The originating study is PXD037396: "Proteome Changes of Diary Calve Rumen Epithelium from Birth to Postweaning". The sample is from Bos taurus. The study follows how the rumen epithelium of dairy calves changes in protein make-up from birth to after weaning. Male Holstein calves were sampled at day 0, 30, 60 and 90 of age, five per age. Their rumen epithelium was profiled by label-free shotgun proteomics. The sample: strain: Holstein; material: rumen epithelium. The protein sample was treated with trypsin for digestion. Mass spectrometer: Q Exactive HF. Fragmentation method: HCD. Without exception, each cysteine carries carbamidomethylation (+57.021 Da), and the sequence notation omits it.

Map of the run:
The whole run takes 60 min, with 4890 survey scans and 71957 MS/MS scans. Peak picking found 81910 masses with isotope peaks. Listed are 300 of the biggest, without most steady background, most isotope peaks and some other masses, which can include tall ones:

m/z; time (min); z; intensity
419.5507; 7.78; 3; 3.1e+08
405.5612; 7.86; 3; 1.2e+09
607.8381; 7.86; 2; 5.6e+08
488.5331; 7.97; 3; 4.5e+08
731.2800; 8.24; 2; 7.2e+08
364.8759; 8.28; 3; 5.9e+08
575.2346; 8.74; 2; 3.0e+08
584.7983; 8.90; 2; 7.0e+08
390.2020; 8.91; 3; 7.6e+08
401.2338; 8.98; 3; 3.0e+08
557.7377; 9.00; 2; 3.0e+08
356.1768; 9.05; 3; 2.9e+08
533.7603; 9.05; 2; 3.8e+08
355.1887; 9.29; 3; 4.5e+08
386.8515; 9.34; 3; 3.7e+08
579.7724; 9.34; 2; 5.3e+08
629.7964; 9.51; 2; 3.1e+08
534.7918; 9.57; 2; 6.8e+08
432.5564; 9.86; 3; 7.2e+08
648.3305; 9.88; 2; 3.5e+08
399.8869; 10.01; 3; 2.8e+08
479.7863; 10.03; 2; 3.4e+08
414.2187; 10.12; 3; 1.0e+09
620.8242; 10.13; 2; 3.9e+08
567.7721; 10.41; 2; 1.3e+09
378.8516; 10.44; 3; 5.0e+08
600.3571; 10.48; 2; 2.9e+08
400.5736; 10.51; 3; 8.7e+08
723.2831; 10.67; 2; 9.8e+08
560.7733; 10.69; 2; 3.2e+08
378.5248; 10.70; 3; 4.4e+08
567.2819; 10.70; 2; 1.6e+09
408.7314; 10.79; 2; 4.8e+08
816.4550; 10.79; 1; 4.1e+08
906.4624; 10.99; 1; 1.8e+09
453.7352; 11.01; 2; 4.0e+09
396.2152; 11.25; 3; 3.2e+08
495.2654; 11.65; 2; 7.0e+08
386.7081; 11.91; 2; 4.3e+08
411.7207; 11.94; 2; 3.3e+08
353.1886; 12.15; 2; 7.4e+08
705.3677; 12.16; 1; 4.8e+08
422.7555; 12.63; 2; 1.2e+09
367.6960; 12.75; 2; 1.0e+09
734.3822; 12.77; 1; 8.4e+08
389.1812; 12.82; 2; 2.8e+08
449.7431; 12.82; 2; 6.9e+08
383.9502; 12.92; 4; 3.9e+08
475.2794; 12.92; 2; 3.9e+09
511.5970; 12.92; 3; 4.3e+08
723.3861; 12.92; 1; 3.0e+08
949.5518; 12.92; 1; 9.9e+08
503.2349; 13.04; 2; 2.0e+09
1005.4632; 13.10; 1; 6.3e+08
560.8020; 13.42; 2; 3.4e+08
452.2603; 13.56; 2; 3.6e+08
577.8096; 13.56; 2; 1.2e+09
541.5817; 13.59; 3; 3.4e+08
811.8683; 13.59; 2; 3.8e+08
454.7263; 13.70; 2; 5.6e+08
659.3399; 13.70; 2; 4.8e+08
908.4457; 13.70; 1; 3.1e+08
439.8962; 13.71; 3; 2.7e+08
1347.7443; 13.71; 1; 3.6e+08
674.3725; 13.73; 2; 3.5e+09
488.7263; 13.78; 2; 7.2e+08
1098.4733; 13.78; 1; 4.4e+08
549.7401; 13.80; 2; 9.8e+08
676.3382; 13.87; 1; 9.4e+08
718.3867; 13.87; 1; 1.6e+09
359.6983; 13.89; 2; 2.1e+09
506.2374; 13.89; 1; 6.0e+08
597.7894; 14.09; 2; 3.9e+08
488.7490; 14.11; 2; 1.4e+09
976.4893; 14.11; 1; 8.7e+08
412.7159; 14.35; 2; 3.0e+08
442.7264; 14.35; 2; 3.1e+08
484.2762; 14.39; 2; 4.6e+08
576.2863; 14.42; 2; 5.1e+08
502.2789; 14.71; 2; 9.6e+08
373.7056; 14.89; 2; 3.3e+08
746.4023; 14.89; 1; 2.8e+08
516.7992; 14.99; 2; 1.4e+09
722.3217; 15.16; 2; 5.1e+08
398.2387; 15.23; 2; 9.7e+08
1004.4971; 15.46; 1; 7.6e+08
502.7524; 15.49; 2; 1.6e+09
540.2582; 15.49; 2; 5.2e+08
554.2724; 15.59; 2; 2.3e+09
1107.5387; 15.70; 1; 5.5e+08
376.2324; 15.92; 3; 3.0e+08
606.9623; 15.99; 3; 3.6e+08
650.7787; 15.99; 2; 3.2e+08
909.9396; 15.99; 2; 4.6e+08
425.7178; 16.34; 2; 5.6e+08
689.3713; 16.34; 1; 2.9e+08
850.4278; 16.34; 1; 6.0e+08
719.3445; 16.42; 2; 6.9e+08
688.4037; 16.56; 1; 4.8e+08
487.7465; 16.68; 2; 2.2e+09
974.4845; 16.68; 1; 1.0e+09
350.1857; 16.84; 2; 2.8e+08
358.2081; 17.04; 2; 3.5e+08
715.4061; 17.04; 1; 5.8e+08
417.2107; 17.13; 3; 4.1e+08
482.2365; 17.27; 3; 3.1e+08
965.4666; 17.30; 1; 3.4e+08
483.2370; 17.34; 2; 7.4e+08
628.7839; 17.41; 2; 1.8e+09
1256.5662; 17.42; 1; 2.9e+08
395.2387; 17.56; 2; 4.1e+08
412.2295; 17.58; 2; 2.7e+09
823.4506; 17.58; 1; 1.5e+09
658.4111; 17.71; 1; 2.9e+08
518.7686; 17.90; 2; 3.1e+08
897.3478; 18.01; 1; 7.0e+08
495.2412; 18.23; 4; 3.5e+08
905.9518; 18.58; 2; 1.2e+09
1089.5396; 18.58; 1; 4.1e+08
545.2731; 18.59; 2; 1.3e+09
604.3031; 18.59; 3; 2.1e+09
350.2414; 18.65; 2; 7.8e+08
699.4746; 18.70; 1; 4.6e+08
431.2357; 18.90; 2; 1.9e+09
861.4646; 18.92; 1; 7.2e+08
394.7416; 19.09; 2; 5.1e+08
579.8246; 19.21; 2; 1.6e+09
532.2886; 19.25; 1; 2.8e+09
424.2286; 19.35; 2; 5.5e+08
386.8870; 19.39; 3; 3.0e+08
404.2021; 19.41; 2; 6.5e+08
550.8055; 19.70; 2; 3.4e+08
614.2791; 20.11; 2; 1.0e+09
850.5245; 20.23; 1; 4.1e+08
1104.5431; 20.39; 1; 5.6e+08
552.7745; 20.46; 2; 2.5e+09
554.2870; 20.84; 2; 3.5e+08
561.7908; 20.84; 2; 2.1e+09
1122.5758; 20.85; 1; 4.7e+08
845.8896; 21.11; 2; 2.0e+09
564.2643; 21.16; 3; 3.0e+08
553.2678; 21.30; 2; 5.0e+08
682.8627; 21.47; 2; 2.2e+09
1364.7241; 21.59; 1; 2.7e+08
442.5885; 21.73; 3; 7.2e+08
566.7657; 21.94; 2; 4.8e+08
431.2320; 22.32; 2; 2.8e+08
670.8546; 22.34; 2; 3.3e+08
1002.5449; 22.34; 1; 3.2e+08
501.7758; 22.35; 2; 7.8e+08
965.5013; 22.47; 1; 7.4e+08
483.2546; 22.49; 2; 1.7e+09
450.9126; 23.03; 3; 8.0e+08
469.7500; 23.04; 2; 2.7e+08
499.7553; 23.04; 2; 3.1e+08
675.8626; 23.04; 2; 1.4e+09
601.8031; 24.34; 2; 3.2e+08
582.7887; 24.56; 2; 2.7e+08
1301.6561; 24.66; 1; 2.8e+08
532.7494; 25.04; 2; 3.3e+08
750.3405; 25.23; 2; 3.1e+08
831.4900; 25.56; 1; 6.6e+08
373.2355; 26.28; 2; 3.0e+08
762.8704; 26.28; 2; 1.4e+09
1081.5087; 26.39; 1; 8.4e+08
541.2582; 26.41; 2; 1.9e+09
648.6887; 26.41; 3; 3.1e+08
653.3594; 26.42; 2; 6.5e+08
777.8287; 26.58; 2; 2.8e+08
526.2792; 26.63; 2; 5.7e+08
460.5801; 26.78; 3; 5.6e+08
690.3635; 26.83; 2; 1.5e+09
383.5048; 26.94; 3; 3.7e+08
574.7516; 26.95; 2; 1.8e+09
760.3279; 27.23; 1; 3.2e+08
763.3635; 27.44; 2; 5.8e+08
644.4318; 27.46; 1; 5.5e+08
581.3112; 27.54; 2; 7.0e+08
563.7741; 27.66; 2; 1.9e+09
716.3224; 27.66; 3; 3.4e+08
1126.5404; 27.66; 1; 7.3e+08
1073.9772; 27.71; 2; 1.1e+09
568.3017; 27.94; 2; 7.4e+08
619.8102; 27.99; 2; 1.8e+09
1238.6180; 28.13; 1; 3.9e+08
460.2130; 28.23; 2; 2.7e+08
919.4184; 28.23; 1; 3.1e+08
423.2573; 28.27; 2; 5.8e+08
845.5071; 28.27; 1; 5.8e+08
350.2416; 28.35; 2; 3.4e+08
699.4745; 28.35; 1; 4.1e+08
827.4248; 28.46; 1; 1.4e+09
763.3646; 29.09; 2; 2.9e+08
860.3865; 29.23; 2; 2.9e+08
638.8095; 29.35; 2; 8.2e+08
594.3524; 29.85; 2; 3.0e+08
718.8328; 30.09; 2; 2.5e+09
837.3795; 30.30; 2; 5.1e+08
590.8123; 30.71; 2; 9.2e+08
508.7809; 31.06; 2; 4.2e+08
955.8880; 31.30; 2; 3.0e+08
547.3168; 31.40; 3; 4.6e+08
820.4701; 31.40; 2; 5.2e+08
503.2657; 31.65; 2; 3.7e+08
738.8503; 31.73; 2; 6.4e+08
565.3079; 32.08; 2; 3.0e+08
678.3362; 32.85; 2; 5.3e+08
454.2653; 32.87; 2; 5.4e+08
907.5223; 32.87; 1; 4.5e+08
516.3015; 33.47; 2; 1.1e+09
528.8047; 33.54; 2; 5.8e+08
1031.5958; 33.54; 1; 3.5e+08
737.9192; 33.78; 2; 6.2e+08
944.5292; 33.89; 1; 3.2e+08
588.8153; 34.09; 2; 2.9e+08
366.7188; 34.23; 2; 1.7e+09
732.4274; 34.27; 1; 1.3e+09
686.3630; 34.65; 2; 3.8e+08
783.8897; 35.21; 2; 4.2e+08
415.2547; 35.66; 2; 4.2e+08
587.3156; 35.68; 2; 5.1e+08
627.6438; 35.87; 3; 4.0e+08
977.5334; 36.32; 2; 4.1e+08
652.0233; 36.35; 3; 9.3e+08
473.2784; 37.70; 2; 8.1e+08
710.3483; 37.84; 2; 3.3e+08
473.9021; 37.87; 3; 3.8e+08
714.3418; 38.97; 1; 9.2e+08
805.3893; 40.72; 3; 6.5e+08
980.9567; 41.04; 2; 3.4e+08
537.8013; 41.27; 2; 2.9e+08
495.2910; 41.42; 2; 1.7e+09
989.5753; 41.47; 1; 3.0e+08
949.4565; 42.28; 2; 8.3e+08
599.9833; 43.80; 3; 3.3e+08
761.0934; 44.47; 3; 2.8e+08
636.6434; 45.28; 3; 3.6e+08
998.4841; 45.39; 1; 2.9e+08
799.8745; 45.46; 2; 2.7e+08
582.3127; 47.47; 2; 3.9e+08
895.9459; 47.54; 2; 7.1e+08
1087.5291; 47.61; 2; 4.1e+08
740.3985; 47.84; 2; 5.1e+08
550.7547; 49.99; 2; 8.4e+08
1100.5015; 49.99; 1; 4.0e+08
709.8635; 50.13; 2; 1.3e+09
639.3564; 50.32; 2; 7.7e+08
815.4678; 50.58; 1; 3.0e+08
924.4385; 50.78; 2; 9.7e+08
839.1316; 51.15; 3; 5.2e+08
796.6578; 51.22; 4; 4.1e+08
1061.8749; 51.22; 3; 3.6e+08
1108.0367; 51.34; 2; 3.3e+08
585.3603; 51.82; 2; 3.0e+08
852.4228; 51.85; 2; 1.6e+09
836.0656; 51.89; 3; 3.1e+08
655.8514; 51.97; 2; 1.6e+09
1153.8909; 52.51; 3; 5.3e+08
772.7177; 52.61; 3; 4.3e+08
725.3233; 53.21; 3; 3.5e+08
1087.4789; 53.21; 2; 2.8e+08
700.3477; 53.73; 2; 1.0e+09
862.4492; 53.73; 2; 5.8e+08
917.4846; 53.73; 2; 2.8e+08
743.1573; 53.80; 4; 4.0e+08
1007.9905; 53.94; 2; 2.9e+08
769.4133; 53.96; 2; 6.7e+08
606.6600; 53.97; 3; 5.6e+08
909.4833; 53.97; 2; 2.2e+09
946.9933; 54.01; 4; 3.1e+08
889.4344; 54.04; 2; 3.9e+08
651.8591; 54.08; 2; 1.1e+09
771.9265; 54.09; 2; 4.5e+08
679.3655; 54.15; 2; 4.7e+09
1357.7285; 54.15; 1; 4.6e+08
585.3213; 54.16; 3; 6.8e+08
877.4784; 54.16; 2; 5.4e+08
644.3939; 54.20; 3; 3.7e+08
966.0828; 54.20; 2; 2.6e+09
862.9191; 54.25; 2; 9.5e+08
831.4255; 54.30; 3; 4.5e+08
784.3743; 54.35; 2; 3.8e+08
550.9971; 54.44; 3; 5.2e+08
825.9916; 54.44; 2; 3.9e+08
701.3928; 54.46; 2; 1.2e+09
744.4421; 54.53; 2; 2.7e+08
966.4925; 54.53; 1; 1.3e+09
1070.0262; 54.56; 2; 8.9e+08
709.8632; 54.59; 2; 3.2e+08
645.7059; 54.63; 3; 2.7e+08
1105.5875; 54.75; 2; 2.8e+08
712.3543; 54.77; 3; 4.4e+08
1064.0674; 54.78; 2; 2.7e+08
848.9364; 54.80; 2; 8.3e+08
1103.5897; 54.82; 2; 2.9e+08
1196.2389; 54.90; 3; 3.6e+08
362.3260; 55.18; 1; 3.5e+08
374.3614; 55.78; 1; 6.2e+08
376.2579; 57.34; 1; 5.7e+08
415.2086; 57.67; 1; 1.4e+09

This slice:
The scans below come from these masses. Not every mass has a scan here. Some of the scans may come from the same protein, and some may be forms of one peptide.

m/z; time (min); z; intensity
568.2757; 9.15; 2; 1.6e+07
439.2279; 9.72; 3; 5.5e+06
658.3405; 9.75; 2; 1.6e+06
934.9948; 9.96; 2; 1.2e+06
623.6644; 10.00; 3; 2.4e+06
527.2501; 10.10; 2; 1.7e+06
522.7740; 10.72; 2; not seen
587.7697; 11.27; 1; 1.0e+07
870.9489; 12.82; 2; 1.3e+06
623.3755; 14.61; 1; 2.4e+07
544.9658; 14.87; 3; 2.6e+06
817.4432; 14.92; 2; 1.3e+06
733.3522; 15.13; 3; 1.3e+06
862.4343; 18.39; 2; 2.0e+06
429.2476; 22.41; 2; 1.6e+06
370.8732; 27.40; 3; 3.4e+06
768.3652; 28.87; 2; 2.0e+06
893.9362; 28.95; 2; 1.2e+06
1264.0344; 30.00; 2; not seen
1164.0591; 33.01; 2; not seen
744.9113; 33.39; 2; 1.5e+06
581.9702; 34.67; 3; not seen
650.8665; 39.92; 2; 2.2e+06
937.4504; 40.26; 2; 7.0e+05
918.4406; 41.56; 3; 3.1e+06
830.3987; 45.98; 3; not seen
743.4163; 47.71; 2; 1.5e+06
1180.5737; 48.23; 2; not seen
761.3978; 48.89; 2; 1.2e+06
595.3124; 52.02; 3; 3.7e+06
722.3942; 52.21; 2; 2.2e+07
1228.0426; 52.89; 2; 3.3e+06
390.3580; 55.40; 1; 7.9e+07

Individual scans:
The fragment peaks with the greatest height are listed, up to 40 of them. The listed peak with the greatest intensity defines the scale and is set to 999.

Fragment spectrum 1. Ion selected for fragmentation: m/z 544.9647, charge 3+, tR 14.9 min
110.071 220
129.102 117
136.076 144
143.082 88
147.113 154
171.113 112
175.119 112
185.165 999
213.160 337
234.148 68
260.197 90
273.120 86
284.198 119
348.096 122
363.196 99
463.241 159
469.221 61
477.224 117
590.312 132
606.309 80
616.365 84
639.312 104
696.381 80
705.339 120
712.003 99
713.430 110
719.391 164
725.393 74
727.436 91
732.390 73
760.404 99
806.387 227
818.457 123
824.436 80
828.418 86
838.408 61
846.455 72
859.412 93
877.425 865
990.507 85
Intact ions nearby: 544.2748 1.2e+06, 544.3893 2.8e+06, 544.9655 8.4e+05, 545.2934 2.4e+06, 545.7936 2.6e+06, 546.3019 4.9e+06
Likeliest peptide: IGACPAAHKPLLGAEK - high, 90%
Peak identities: 147.113 = y1, 727.436 = y7, 616.365 = y12 2+, 696.381 = y13 2+, 760.404 = y15 2+, 171.113 = b2, 129.102 = y1-H2O, 110.071 = Imm-H

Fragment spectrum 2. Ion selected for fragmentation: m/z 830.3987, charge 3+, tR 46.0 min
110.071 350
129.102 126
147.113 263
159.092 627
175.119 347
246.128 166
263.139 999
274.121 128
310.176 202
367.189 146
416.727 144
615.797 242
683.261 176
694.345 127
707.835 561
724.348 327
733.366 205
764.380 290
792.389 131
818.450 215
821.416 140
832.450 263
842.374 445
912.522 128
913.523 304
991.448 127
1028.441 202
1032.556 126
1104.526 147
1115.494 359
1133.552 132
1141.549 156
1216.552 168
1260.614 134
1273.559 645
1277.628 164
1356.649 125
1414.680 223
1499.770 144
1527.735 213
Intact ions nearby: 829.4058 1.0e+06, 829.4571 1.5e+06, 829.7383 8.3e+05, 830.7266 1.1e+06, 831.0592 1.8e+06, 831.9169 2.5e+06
Likeliest peptide: DHRPQVVWDSQAAEHFFEYK - high, 90%
Peak identities: 147.113 = y1, 310.176 = y2, 1141.549 = y9, 1356.649 = y11, 733.366 = b6, 367.189 = b6 2+, 832.450 = b7, 416.727 = b7 2+, 1133.552 = b9, 129.102 = y1-H2O, 110.071 = Imm-H, 159.092 = Imm-W

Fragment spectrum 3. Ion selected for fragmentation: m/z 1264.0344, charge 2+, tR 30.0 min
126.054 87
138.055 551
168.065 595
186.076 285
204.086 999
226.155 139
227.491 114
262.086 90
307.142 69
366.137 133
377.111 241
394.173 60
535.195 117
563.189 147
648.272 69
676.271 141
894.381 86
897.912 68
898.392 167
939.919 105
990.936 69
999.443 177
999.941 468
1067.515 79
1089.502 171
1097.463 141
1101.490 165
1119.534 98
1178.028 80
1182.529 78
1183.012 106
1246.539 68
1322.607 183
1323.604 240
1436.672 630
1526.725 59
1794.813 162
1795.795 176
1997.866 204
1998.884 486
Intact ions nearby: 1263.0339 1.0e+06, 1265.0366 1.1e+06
Likeliest peptide: TCDWLPKPN(+730.26)MSASCK selected as M+2 - high, 90%
Peak identities: 307.142 = y2, 394.173 = y3, 894.381 = y8, 1119.534 = y10, 262.086 = b2, 377.111 = b3, 563.189 = b4, 676.271 = b5, 535.195 = a4, 138.055 = HexNAc fragment, 168.065 = HexNAc-2H2O, 186.076 = HexNAc-H2O, 204.086 = HexNAc, 366.137 = HexHexNAc, 897.912 = Y0 2+, 999.443 = Y1 2+, 1794.813 = Y0, 1997.866 = Y1, 226.155 = PK internal, 999.941 = Y1 2+ isotope, 1998.884 = Y1 isotope

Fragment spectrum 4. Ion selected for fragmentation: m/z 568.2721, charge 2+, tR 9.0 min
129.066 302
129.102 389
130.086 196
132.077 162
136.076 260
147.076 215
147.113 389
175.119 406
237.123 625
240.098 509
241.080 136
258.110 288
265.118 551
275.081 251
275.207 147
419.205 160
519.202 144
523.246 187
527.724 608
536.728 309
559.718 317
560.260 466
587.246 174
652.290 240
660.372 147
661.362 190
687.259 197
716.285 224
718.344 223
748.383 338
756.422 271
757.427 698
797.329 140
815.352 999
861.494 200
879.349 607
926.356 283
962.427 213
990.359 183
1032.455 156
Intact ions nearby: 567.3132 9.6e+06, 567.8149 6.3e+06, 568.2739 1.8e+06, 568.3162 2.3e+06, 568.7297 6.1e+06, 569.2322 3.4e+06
Likeliest peptide: NCLSAAEDKK - high, 90%
Peak identities: 147.113 = y1, 275.207 = y2, 748.383 = y7, 275.081 = b2, 129.102 = y1-H2O, 130.086 = y1-NH3

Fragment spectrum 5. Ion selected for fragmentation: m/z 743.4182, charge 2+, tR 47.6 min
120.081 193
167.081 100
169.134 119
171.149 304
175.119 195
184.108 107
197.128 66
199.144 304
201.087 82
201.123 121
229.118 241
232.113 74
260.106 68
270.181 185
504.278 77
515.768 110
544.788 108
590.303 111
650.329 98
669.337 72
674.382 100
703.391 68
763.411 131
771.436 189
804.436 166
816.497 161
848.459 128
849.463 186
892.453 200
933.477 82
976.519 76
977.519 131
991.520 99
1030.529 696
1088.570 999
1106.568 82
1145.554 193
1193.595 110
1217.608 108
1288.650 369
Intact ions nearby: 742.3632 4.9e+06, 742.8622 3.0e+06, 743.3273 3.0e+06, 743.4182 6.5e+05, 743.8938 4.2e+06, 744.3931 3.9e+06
Likeliest peptide: unknown

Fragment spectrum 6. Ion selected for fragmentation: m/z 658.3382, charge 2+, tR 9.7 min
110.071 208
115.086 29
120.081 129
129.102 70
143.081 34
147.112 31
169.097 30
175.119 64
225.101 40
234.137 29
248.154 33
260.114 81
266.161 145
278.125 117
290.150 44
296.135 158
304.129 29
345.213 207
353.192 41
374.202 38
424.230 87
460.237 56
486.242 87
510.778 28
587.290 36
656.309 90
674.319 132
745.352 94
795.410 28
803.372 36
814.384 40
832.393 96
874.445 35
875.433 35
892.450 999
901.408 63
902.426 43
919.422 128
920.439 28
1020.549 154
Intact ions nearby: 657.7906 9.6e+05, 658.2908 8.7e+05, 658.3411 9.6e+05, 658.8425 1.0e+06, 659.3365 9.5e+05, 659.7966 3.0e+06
Likeliest peptide: ASHKPTYENLR - high, 90%
Peak identities: 175.119 = y1, 892.450 = y7, 1020.549 = y8, 510.778 = y8 2+, 296.135 = b3, 424.230 = b4, 874.445 = y7-H2O, 875.433 = y7-NH3, 278.125 = b3-H2O, 266.161 = HK internal, 353.192 = SHK internal, 110.071 = Imm-H

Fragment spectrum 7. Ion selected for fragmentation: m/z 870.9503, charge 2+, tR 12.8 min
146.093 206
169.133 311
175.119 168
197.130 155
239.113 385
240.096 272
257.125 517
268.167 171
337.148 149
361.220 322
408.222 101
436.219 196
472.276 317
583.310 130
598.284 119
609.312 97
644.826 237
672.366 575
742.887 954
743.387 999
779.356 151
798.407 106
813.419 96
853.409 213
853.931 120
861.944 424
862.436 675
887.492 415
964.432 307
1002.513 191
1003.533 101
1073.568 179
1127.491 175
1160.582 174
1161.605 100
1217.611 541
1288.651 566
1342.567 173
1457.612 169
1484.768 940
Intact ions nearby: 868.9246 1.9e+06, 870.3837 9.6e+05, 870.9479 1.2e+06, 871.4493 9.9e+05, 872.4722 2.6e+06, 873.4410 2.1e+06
Likeliest peptide: QQPVAGSADSKPVDVSR - very high, 99%
Peak identities: 175.119 = y1, 361.220 = y3, 672.366 = y6, 887.492 = y8, 1002.513 = y9, 1073.568 = y10, 1160.582 = y11, 1217.611 = y12, 609.312 = y12 2+, 1288.651 = y13, 644.826 = y13 2+, 1484.768 = y15, 742.887 = y15 2+, 257.125 = b2, 798.407 = y16-NH3 2+, 239.113 = b2-H2O, 240.096 = b2-NH3, 337.148 = b3-NH3, 436.219 = b4-NH3, 861.944 = prec-H2O 2+, 862.436 = prec-NH3 2+, 169.133 = PV-CO internal, 197.130 = PV internal, 268.167 = PVA internal, 743.387 = y15 2+ isotope

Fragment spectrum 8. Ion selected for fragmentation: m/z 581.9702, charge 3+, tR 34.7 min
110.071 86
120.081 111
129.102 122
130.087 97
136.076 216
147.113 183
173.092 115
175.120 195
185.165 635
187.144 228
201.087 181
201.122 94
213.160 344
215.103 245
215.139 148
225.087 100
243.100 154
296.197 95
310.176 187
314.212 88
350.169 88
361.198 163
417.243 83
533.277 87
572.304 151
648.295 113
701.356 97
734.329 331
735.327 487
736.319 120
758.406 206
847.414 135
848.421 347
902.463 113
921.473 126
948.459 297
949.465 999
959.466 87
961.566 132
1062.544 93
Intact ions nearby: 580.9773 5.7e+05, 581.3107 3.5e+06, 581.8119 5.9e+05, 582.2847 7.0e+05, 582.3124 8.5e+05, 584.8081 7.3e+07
Likeliest peptide: DSLHQVVYVSDINPR selected as M+2 - low, 40% / EAKLLAERSHFEGEK - very low, 10%
More than one sequence is compatible with the scan.
Peak identities (first sequence): 175.120 = y1, 701.356 = y6, 1062.544 = y9, 572.304 = y10-H2O 2+, 110.071 = Imm-H, 136.076 = Imm-Y

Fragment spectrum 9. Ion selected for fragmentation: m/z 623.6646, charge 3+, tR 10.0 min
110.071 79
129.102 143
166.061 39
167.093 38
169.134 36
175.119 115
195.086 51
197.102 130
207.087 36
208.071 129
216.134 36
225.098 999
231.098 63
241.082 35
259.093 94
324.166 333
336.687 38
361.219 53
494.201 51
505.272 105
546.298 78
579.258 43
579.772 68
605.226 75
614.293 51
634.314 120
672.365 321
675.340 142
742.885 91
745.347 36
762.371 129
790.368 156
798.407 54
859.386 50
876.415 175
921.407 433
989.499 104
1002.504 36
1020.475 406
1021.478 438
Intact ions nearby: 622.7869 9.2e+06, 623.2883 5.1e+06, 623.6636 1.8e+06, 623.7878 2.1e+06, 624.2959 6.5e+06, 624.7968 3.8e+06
Compared with scan 7, the neutral mass is about 128.09 Da heavier. Recurring here: that scan's y1, y3, y6, y9 and y15 2+.
Likeliest peptide: KQQPVAGSADSKPVDVSR - high, 90%
Peak identities: 175.119 = y1, 361.219 = y3, 672.365 = y6, 336.687 = y6 2+, 1002.504 = y9, 742.885 = y15 2+, 798.407 = y16-NH3 2+
Probable second peptide in the scan: SHVMDEATAQR, 2+, precursor 622.79. Ions: 225.098 = b2, 324.166 = b3, 546.298 = y5, 675.340 = y6, 790.368 = y7, 921.407 = y8, 1020.475 = y9

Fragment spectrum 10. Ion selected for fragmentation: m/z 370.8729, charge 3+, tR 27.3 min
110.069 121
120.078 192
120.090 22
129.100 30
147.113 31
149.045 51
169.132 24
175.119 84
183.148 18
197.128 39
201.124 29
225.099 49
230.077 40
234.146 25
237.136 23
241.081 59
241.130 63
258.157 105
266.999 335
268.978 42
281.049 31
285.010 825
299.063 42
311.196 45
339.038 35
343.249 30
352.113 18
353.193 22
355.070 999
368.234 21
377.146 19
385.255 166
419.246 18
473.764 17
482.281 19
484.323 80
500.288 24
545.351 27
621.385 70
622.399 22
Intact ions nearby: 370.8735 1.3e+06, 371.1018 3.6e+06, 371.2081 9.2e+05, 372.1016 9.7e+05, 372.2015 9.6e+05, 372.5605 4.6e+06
Likeliest peptide: FNDIHVPIR - very high, 99%
Peak identities: 175.119 = y1, 385.255 = y3, 484.323 = y4, 621.385 = y5, 311.196 = y5 2+, 377.146 = b3, 368.234 = y3-NH3, 473.764 = y8-NH3 2+, 110.069 = Imm-H, 120.078 = Imm-F

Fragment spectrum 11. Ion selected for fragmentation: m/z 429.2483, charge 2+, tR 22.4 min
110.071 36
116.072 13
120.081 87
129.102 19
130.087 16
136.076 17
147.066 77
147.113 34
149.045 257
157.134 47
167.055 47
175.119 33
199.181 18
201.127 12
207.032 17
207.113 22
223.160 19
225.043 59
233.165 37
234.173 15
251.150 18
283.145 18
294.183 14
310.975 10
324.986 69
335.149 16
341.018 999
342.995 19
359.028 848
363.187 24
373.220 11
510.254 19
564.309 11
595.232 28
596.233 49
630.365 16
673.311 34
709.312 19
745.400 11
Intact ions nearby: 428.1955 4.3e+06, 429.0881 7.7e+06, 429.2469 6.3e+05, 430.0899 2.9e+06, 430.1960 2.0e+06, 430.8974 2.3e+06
Likeliest peptide: HLLEAFK - high, 90%
Peak identities: 147.113 = y1, 294.183 = y2, 251.150 = b2, 564.309 = b5, 129.102 = y1-H2O, 130.087 = y1-NH3, 110.071 = Imm-H, 120.081 = Imm-F

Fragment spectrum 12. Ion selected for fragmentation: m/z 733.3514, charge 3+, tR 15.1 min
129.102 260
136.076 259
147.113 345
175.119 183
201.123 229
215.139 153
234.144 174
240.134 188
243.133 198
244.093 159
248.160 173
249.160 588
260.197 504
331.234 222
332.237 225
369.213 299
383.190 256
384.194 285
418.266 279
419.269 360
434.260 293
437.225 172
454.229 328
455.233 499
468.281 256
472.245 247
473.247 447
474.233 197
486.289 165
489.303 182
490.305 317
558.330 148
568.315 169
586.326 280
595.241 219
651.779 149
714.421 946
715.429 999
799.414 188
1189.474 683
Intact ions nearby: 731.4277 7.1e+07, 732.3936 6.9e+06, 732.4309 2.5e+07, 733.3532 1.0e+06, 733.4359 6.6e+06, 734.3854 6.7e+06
Likeliest peptide: EKTPSPKEEDEEPESPLEK - low, 60%
Peak identities: 147.113 = y1, 486.289 = y4, 799.414 = y7, 129.102 = y1-H2O, 468.281 = y4-H2O, 240.134 = b2-H2O

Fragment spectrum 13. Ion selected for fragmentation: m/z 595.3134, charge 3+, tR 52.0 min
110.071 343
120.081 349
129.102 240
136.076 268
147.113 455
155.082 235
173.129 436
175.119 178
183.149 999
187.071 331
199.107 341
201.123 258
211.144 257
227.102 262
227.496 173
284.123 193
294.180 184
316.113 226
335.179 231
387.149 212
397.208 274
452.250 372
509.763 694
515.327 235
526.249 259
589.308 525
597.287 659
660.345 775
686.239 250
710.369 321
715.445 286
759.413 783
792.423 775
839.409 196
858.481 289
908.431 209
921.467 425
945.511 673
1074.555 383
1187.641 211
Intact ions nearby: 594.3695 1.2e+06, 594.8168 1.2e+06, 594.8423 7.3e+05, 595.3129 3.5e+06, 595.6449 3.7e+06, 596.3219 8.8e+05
Likeliest peptide: PLGEEALESVVAHSAFK - very high, 99%
Peak identities: 147.113 = y1, 294.180 = y2, 452.250 = y4, 589.308 = y5, 660.345 = y6, 759.413 = y7, 858.481 = y8, 945.511 = y9, 1074.555 = y10, 1187.641 = y11, 211.144 = b2, 397.208 = b4, 526.249 = b5, 597.287 = b6, 710.369 = b7, 839.409 = b8, 129.102 = y1-H2O, 908.431 = b9-H2O, 183.149 = a2, 187.071 = GE internal, 316.113 = GEE internal, 387.149 = GEEA internal, 110.071 = Imm-H, 120.081 = Imm-F

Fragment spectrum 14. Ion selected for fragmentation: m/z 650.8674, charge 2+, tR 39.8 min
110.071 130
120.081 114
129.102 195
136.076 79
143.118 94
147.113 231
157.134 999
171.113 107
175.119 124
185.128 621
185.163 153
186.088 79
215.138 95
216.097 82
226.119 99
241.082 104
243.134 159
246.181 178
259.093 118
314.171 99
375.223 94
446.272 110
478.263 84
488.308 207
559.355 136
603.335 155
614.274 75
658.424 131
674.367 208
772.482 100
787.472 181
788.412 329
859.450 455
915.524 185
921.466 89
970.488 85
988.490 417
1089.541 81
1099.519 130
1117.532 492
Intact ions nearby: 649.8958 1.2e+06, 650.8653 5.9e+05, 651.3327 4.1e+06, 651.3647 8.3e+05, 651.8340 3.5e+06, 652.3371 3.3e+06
Likeliest peptide: GLSQQEVISALR - high, 90%
Peak identities: 175.119 = y1, 446.272 = y4, 559.355 = y5, 658.424 = y6, 787.472 = y7, 915.524 = y8, 171.113 = b2, 143.118 = a2

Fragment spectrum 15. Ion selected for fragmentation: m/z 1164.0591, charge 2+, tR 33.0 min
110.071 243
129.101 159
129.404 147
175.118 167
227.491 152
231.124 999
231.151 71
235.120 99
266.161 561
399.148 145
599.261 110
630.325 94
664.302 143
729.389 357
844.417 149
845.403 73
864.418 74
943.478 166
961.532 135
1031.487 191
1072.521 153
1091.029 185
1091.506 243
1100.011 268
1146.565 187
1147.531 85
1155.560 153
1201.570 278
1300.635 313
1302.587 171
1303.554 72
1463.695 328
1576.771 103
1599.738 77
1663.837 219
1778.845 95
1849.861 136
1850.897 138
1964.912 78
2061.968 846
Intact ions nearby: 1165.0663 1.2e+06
Likeliest peptide: KHPDADSLYVEEVDVGETAPR - very high, 99%
Peak identities: 175.118 = y1, 630.325 = y6, 729.389 = y7, 844.417 = y8, 943.478 = y9, 1072.521 = y10, 1201.570 = y11, 1300.635 = y12, 1463.695 = y13, 1576.771 = y14, 1663.837 = y15, 1778.845 = y16, 1849.861 = y17, 1964.912 = y18, 2061.968 = y19, 1031.487 = y19 2+, 1100.011 = y20 2+, 266.161 = b2, 664.302 = b6, 864.418 = b8, 1091.029 = y20-H2O 2+, 1091.506 = y20-NH3 2+, 1155.560 = prec-NH3 2+, 235.120 = HP internal, 399.148 = PDAD internal, 110.071 = Imm-H

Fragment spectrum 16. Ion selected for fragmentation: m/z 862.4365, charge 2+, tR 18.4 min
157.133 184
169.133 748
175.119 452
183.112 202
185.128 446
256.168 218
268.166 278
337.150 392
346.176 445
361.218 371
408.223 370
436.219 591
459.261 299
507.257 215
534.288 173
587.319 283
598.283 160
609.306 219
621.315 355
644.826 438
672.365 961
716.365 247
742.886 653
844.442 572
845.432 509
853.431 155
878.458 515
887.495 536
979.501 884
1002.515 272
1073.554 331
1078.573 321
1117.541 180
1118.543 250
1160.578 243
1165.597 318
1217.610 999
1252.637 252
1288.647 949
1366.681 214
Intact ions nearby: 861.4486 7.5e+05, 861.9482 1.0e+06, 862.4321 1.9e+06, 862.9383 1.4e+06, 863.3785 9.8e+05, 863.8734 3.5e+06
Compared with scan 7, the neutral mass is about 17.03 Da lighter. The peaks in common include that scan's y9, y10, y11, y12, y12 2+, y13, y13 2+ and y15 2+.
Likeliest peptide: (-17.03)-QQPVAGSADSKPVDVSR - very high, 99%
Peak identities: 175.119 = y1, 361.218 = y3, 672.365 = y6, 887.495 = y8, 1002.515 = y9, 1073.554 = y10, 1160.578 = y11, 1217.610 = y12, 609.306 = y12 2+, 1288.647 = y13, 644.826 = y13 2+, 742.886 = y15 2+, 337.150 = b3, 436.219 = b4, 507.257 = b5, 408.223 = a4, 853.431 = prec-H2O 2+, 268.166 = PVA internal
Probable second peptide in the scan: LAATNSSVTGTVSSSNVK, 2+, precursor 861.95. Ions: 185.128 = b2, 534.288 = y5, 621.315 = y6, 845.432 = b9, 878.458 = y9, 979.501 = y10, 1078.573 = y11, 1165.597 = y12, 1252.637 = y13, 1366.681 = y14

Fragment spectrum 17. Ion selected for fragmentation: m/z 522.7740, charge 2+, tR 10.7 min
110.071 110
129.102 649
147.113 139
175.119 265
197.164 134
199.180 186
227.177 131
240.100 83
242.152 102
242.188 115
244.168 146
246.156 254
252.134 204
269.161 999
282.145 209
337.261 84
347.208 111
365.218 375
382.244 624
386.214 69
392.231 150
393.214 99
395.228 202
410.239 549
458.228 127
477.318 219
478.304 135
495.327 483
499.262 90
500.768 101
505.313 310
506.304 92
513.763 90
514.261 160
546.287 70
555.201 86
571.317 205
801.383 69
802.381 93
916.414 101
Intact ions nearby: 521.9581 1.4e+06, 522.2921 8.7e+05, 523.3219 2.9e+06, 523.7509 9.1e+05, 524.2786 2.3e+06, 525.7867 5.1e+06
Likeliest peptide: RINDEIER - high, 90%
Peak identities: 175.119 = y1, 546.287 = y4, 499.262 = b4, 513.763 = prec-H2O 2+, 514.261 = prec-NH3 2+

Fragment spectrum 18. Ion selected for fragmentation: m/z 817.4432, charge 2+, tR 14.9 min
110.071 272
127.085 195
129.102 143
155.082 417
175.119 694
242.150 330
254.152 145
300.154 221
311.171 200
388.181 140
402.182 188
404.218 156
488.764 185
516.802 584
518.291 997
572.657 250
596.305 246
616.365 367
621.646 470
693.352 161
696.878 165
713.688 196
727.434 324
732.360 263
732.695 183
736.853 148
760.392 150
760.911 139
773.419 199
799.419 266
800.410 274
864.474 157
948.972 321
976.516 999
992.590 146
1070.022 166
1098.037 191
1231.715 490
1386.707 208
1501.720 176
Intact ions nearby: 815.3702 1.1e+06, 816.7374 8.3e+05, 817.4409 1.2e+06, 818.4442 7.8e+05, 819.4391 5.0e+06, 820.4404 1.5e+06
Likeliest peptide: IGACPAAHKPLLGAEK selected as M+1 - high, 85%
Peak identities: 404.218 = y4, 727.434 = y7, 992.590 = y9, 1231.715 = y12, 616.365 = y12 2+, 242.150 = b3, 402.182 = b4, 129.102 = y1-H2O, 110.071 = Imm-H

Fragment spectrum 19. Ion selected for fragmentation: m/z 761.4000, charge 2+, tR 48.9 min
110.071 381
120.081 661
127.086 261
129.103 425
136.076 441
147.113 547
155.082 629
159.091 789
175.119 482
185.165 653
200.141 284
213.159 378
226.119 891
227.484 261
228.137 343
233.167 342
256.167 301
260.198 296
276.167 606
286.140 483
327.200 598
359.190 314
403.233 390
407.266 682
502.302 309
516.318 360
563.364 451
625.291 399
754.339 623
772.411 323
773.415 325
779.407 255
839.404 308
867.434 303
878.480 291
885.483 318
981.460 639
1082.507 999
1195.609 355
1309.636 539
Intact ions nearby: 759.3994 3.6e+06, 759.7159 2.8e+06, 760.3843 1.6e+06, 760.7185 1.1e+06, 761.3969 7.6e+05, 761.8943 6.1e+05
Likeliest peptide: VLNLTNLEFSDTR - very high, 99%
Peak identities: 175.119 = y1, 276.167 = y2, 625.291 = y5, 754.339 = y6, 867.434 = y7, 981.460 = y8, 1082.507 = y9, 1195.609 = y10, 1309.636 = y11, 213.159 = b2, 327.200 = b3, 185.165 = a2, 120.081 = Imm-F

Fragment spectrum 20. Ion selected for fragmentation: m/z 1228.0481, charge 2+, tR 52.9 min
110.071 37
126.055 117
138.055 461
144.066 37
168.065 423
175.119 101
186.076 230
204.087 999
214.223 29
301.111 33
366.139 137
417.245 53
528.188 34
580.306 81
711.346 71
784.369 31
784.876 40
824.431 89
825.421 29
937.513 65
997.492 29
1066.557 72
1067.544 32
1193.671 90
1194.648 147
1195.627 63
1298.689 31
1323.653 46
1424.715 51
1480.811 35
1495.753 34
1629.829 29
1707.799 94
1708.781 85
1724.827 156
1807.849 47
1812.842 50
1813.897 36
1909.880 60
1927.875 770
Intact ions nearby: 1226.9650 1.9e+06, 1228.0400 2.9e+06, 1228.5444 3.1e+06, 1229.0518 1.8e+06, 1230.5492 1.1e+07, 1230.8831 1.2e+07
Likeliest peptide: DN(+730.26)ATEQEILMYLER - high, 90%
Peak identities: 175.119 = y1, 417.245 = y3, 580.306 = y4, 711.346 = y5, 824.431 = y6, 937.513 = y7, 1066.557 = y8, 1323.653 = y10, 1424.715 = y11, 1495.753 = y12, 301.111 = b3, 138.055 = HexNAc fragment, 144.066 = HexNAc fragment, 168.065 = HexNAc-2H2O, 186.076 = HexNAc-H2O, 204.087 = HexNAc, 366.139 = HexHexNAc, 528.188 = Hex2HexNAc, 1724.827 = Y0, 1927.875 = Y1

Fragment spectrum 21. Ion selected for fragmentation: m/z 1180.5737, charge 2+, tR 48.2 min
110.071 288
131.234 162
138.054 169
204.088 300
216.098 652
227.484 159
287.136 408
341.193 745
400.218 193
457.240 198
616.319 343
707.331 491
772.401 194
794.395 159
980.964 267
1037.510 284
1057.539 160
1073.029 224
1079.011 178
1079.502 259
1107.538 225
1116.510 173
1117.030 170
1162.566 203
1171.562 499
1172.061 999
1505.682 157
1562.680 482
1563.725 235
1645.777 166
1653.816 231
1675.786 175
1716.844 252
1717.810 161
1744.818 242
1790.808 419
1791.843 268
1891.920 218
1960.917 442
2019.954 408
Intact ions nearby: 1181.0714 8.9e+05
Likeliest peptide: not identified

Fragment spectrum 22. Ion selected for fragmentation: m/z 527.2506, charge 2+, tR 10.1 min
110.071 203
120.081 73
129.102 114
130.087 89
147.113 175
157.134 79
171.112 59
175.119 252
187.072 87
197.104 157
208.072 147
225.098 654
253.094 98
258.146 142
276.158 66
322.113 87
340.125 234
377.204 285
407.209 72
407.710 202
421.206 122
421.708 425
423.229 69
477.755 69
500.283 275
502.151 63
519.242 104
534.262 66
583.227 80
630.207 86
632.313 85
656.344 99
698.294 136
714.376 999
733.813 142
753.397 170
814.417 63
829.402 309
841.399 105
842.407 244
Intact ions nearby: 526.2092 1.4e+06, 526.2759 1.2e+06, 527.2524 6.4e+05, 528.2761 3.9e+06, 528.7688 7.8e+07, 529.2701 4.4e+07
Likeliest peptide: SHDPEEAIR - high, 90%
Peak identities: 175.119 = y1, 714.376 = y6, 829.402 = y7, 225.098 = b2, 340.125 = b3, 322.113 = b3-H2O, 197.104 = a2, 253.094 = HD internal, 110.071 = Imm-H

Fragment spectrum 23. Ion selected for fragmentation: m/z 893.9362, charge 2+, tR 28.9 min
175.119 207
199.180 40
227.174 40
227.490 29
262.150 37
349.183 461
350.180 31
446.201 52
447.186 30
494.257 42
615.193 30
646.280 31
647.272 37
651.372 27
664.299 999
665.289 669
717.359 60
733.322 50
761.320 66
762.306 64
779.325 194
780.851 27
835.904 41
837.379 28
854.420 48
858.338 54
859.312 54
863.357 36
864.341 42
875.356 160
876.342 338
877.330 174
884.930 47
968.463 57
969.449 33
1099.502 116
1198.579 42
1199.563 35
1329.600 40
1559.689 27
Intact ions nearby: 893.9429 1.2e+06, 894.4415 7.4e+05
Likeliest peptide: LLTEMVMNHSQGGAAAR selected as M+1 - very high, 99%
Peak identities: 175.119 = y1, 717.359 = y8, 854.420 = y9, 968.463 = y10, 1099.502 = y11, 1198.579 = y12, 1329.600 = y13, 1559.689 = y15, 227.174 = b2, 350.180 = y8-H2O 2+, 199.180 = a2, 884.930 = prec-NH3 2+

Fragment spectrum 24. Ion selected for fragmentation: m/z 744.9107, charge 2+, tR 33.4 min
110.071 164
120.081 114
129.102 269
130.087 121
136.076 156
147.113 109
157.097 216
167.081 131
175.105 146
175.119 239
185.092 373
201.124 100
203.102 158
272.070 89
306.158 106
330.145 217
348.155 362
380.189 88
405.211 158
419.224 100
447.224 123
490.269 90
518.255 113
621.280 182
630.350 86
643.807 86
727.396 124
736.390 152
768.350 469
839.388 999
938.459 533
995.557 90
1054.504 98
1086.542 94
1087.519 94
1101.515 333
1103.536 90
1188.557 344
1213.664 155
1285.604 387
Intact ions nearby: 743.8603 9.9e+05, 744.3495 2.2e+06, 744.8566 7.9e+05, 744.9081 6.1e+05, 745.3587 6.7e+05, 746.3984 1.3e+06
Likeliest peptide: KFGGVQELLNQQK - high, 90%
Peak identities: 147.113 = y1, 630.350 = y5, 1213.664 = y11, 129.102 = y1-H2O, 130.087 = y1-NH3, 736.390 = prec-NH3 2+, 120.081 = Imm-F

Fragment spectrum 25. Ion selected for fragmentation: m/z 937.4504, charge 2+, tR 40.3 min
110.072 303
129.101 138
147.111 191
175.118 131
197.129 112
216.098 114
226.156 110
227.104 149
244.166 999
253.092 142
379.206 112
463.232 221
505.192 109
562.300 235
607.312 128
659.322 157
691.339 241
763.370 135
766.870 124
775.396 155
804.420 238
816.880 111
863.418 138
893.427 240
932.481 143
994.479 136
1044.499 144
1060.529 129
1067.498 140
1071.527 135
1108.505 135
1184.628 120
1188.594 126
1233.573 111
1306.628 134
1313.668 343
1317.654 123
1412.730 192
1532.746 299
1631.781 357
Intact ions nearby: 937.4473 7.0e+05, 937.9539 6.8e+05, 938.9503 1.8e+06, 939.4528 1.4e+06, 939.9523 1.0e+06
Likeliest peptide: LQHDLSWTPYEDIEK - high, 90%
Peak identities: 147.111 = y1, 893.427 = y7, 994.479 = y8, 816.880 = y13 2+, 379.206 = b3, 607.312 = b5, 129.101 = y1-H2O, 863.418 = b7-NH3, 1060.529 = b9-H2O, 110.072 = Imm-H

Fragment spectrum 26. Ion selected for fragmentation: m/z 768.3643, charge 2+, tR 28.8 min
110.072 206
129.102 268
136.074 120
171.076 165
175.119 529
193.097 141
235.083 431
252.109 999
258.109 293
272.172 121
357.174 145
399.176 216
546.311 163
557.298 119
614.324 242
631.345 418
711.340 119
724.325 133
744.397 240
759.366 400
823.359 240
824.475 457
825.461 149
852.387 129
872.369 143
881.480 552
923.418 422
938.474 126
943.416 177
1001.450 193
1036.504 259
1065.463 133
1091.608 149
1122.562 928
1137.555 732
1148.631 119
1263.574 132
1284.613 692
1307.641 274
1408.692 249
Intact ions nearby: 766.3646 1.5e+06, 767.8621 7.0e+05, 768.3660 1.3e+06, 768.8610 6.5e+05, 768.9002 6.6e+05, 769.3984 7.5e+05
Likeliest peptide: NHFTLAQSEAFDR - very high, 99%
Peak identities: 175.119 = y1, 724.325 = y6, 852.387 = y7, 923.418 = y8, 1036.504 = y9, 1137.555 = y10, 1284.613 = y11, 711.340 = y12 2+, 252.109 = b2, 399.176 = b3, 235.083 = b2-NH3, 759.366 = prec-H2O 2+, 110.072 = Imm-H

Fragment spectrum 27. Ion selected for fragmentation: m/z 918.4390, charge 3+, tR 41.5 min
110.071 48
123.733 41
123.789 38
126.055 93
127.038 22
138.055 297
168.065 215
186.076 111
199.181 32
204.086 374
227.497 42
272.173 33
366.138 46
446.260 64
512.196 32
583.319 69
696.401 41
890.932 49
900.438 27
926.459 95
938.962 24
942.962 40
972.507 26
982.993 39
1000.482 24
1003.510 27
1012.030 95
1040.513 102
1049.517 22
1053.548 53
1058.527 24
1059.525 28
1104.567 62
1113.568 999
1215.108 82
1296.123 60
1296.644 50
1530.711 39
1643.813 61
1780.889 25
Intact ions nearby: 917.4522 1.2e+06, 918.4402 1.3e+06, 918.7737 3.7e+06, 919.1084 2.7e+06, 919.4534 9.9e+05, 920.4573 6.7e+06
Likeliest peptide: LIDNNRTEEEILHALDK plus an N-glycan near 730 Da; its composition is open - high, 90%
Peak identities: 446.260 = y4, 583.319 = y5, 696.401 = y6, 938.962 = b16 2+, 199.181 = a2, 138.055 = HexNAc fragment, 168.065 = HexNAc-2H2O, 186.076 = HexNAc-H2O, 204.086 = HexNAc, 366.138 = HexHexNAc, 1012.030 = Y0 2+, 1113.568 = Y1 2+, 1215.108 = Y2 2+, 1296.123 = Y3 2+, 110.071 = Imm-H

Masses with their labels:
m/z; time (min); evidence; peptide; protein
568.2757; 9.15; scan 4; NCLSAAEDKK; MACROH2A2
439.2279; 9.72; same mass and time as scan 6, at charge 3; ASHKPTYENLR; OARD1
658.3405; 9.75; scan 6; ASHKPTYENLR; OARD1
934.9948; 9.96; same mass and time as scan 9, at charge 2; KQQPVAGSADSKPVDVSR; AIMP1
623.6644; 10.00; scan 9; KQQPVAGSADSKPVDVSR; AIMP1
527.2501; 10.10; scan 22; SHDPEEAIR; PDS5B
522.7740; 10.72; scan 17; RINDEIER; GNAQ
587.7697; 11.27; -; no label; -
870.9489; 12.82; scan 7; QQPVAGSADSKPVDVSR; AIMP1
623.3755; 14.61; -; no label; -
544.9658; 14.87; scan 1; IGACPAAHKPLLGAEK; PSAP
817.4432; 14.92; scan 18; IGACPAAHKPLLGAEK selected as M+1; PSAP
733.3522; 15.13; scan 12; EKTPSPKEEDEEPESPLEK (uncertain); NUCKS1, if the peptide is right
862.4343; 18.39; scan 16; (-17.03)-QQPVAGSADSKPVDVSR; AIMP1
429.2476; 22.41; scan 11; HLLEAFK; PHF2
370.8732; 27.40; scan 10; FNDIHVPIR; PDS5B
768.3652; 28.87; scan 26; NHFTLAQSEAFDR; SULT2B1
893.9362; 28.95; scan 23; LLTEMVMNHSQGGAAAR selected as M+1; GGA1
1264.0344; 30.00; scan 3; TCDWLPKPN(+730.26)MSASCK selected as M+2; PSAP
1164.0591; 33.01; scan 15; KHPDADSLYVEEVDVGETAPR; AIMP1
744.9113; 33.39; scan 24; KFGGVQELLNQQK; OARD1
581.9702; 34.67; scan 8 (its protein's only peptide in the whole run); DSLHQVVYVSDINPR selected as M+2 (only a guess); Tyrosine-protein phosphatase non-receptor type 13 (Q28006), if the peptide is right (rests on one peptide)
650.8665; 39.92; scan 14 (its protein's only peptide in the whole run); GLSQQEVISALR; Tyrosine-protein phosphatase non-receptor type 13 (Q28006) (rests on one peptide)
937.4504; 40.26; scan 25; LQHDLSWTPYEDIEK; C3H1orf50
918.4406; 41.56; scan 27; LIDNNRTEEEILHALDK with an N-glycan of about 730 Da, composition not settled; PSAP
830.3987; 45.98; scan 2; DHRPQVVWDSQAAEHFFEYK; CHID1
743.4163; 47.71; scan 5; no label; -
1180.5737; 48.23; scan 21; no label; -
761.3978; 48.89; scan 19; VLNLTNLEFSDTR; PHF2
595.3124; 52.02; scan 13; PLGEEALESVVAHSAFK; SULT2B1
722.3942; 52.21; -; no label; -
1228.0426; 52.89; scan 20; DN(+730.26)ATEQEILMYLER; PSAP
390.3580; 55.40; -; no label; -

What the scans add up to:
- Scans 1, 3, 18, 20 and 27: 4 peptides of Prosaposin (PSAP, P26779). These scans cover residues 79-107, 329-345 and 480-495 of its 525 residues.
- Scans 6 and 24: 2 peptides of ADP-ribose glycohydrolase OARD1 (OARD1, Q1LZ74). These scans cover residues 51-63 and 87-97 of its 152 residues.
- Scans 7, 9, 15 and 16: 3 peptides of Aminoacyl tRNA synthetase complex interacting multifunctional protein 1 (AIMP1, Q3ZBX5). These scans cover residues 147-164 and 177-197 of its 322 residues.
- Scans 10 and 22: 2 peptides of PDS5 cohesin associated factor B (PDS5B, F1N7G8). These scans cover residues 322-330 and 359-367 of its 1449 residues.
- Scans 11 and 19: 2 peptides of GRC5 (PHF2, A0AAA9SP28). These scans cover residues 217-229 and 404-410 of its 1128 residues.
- Scans 13 and 26: 2 peptides of Sulfotransferase (SULT2B1, A1A4N6). These scans cover residues 230-246 and 282-294 of its 338 residues.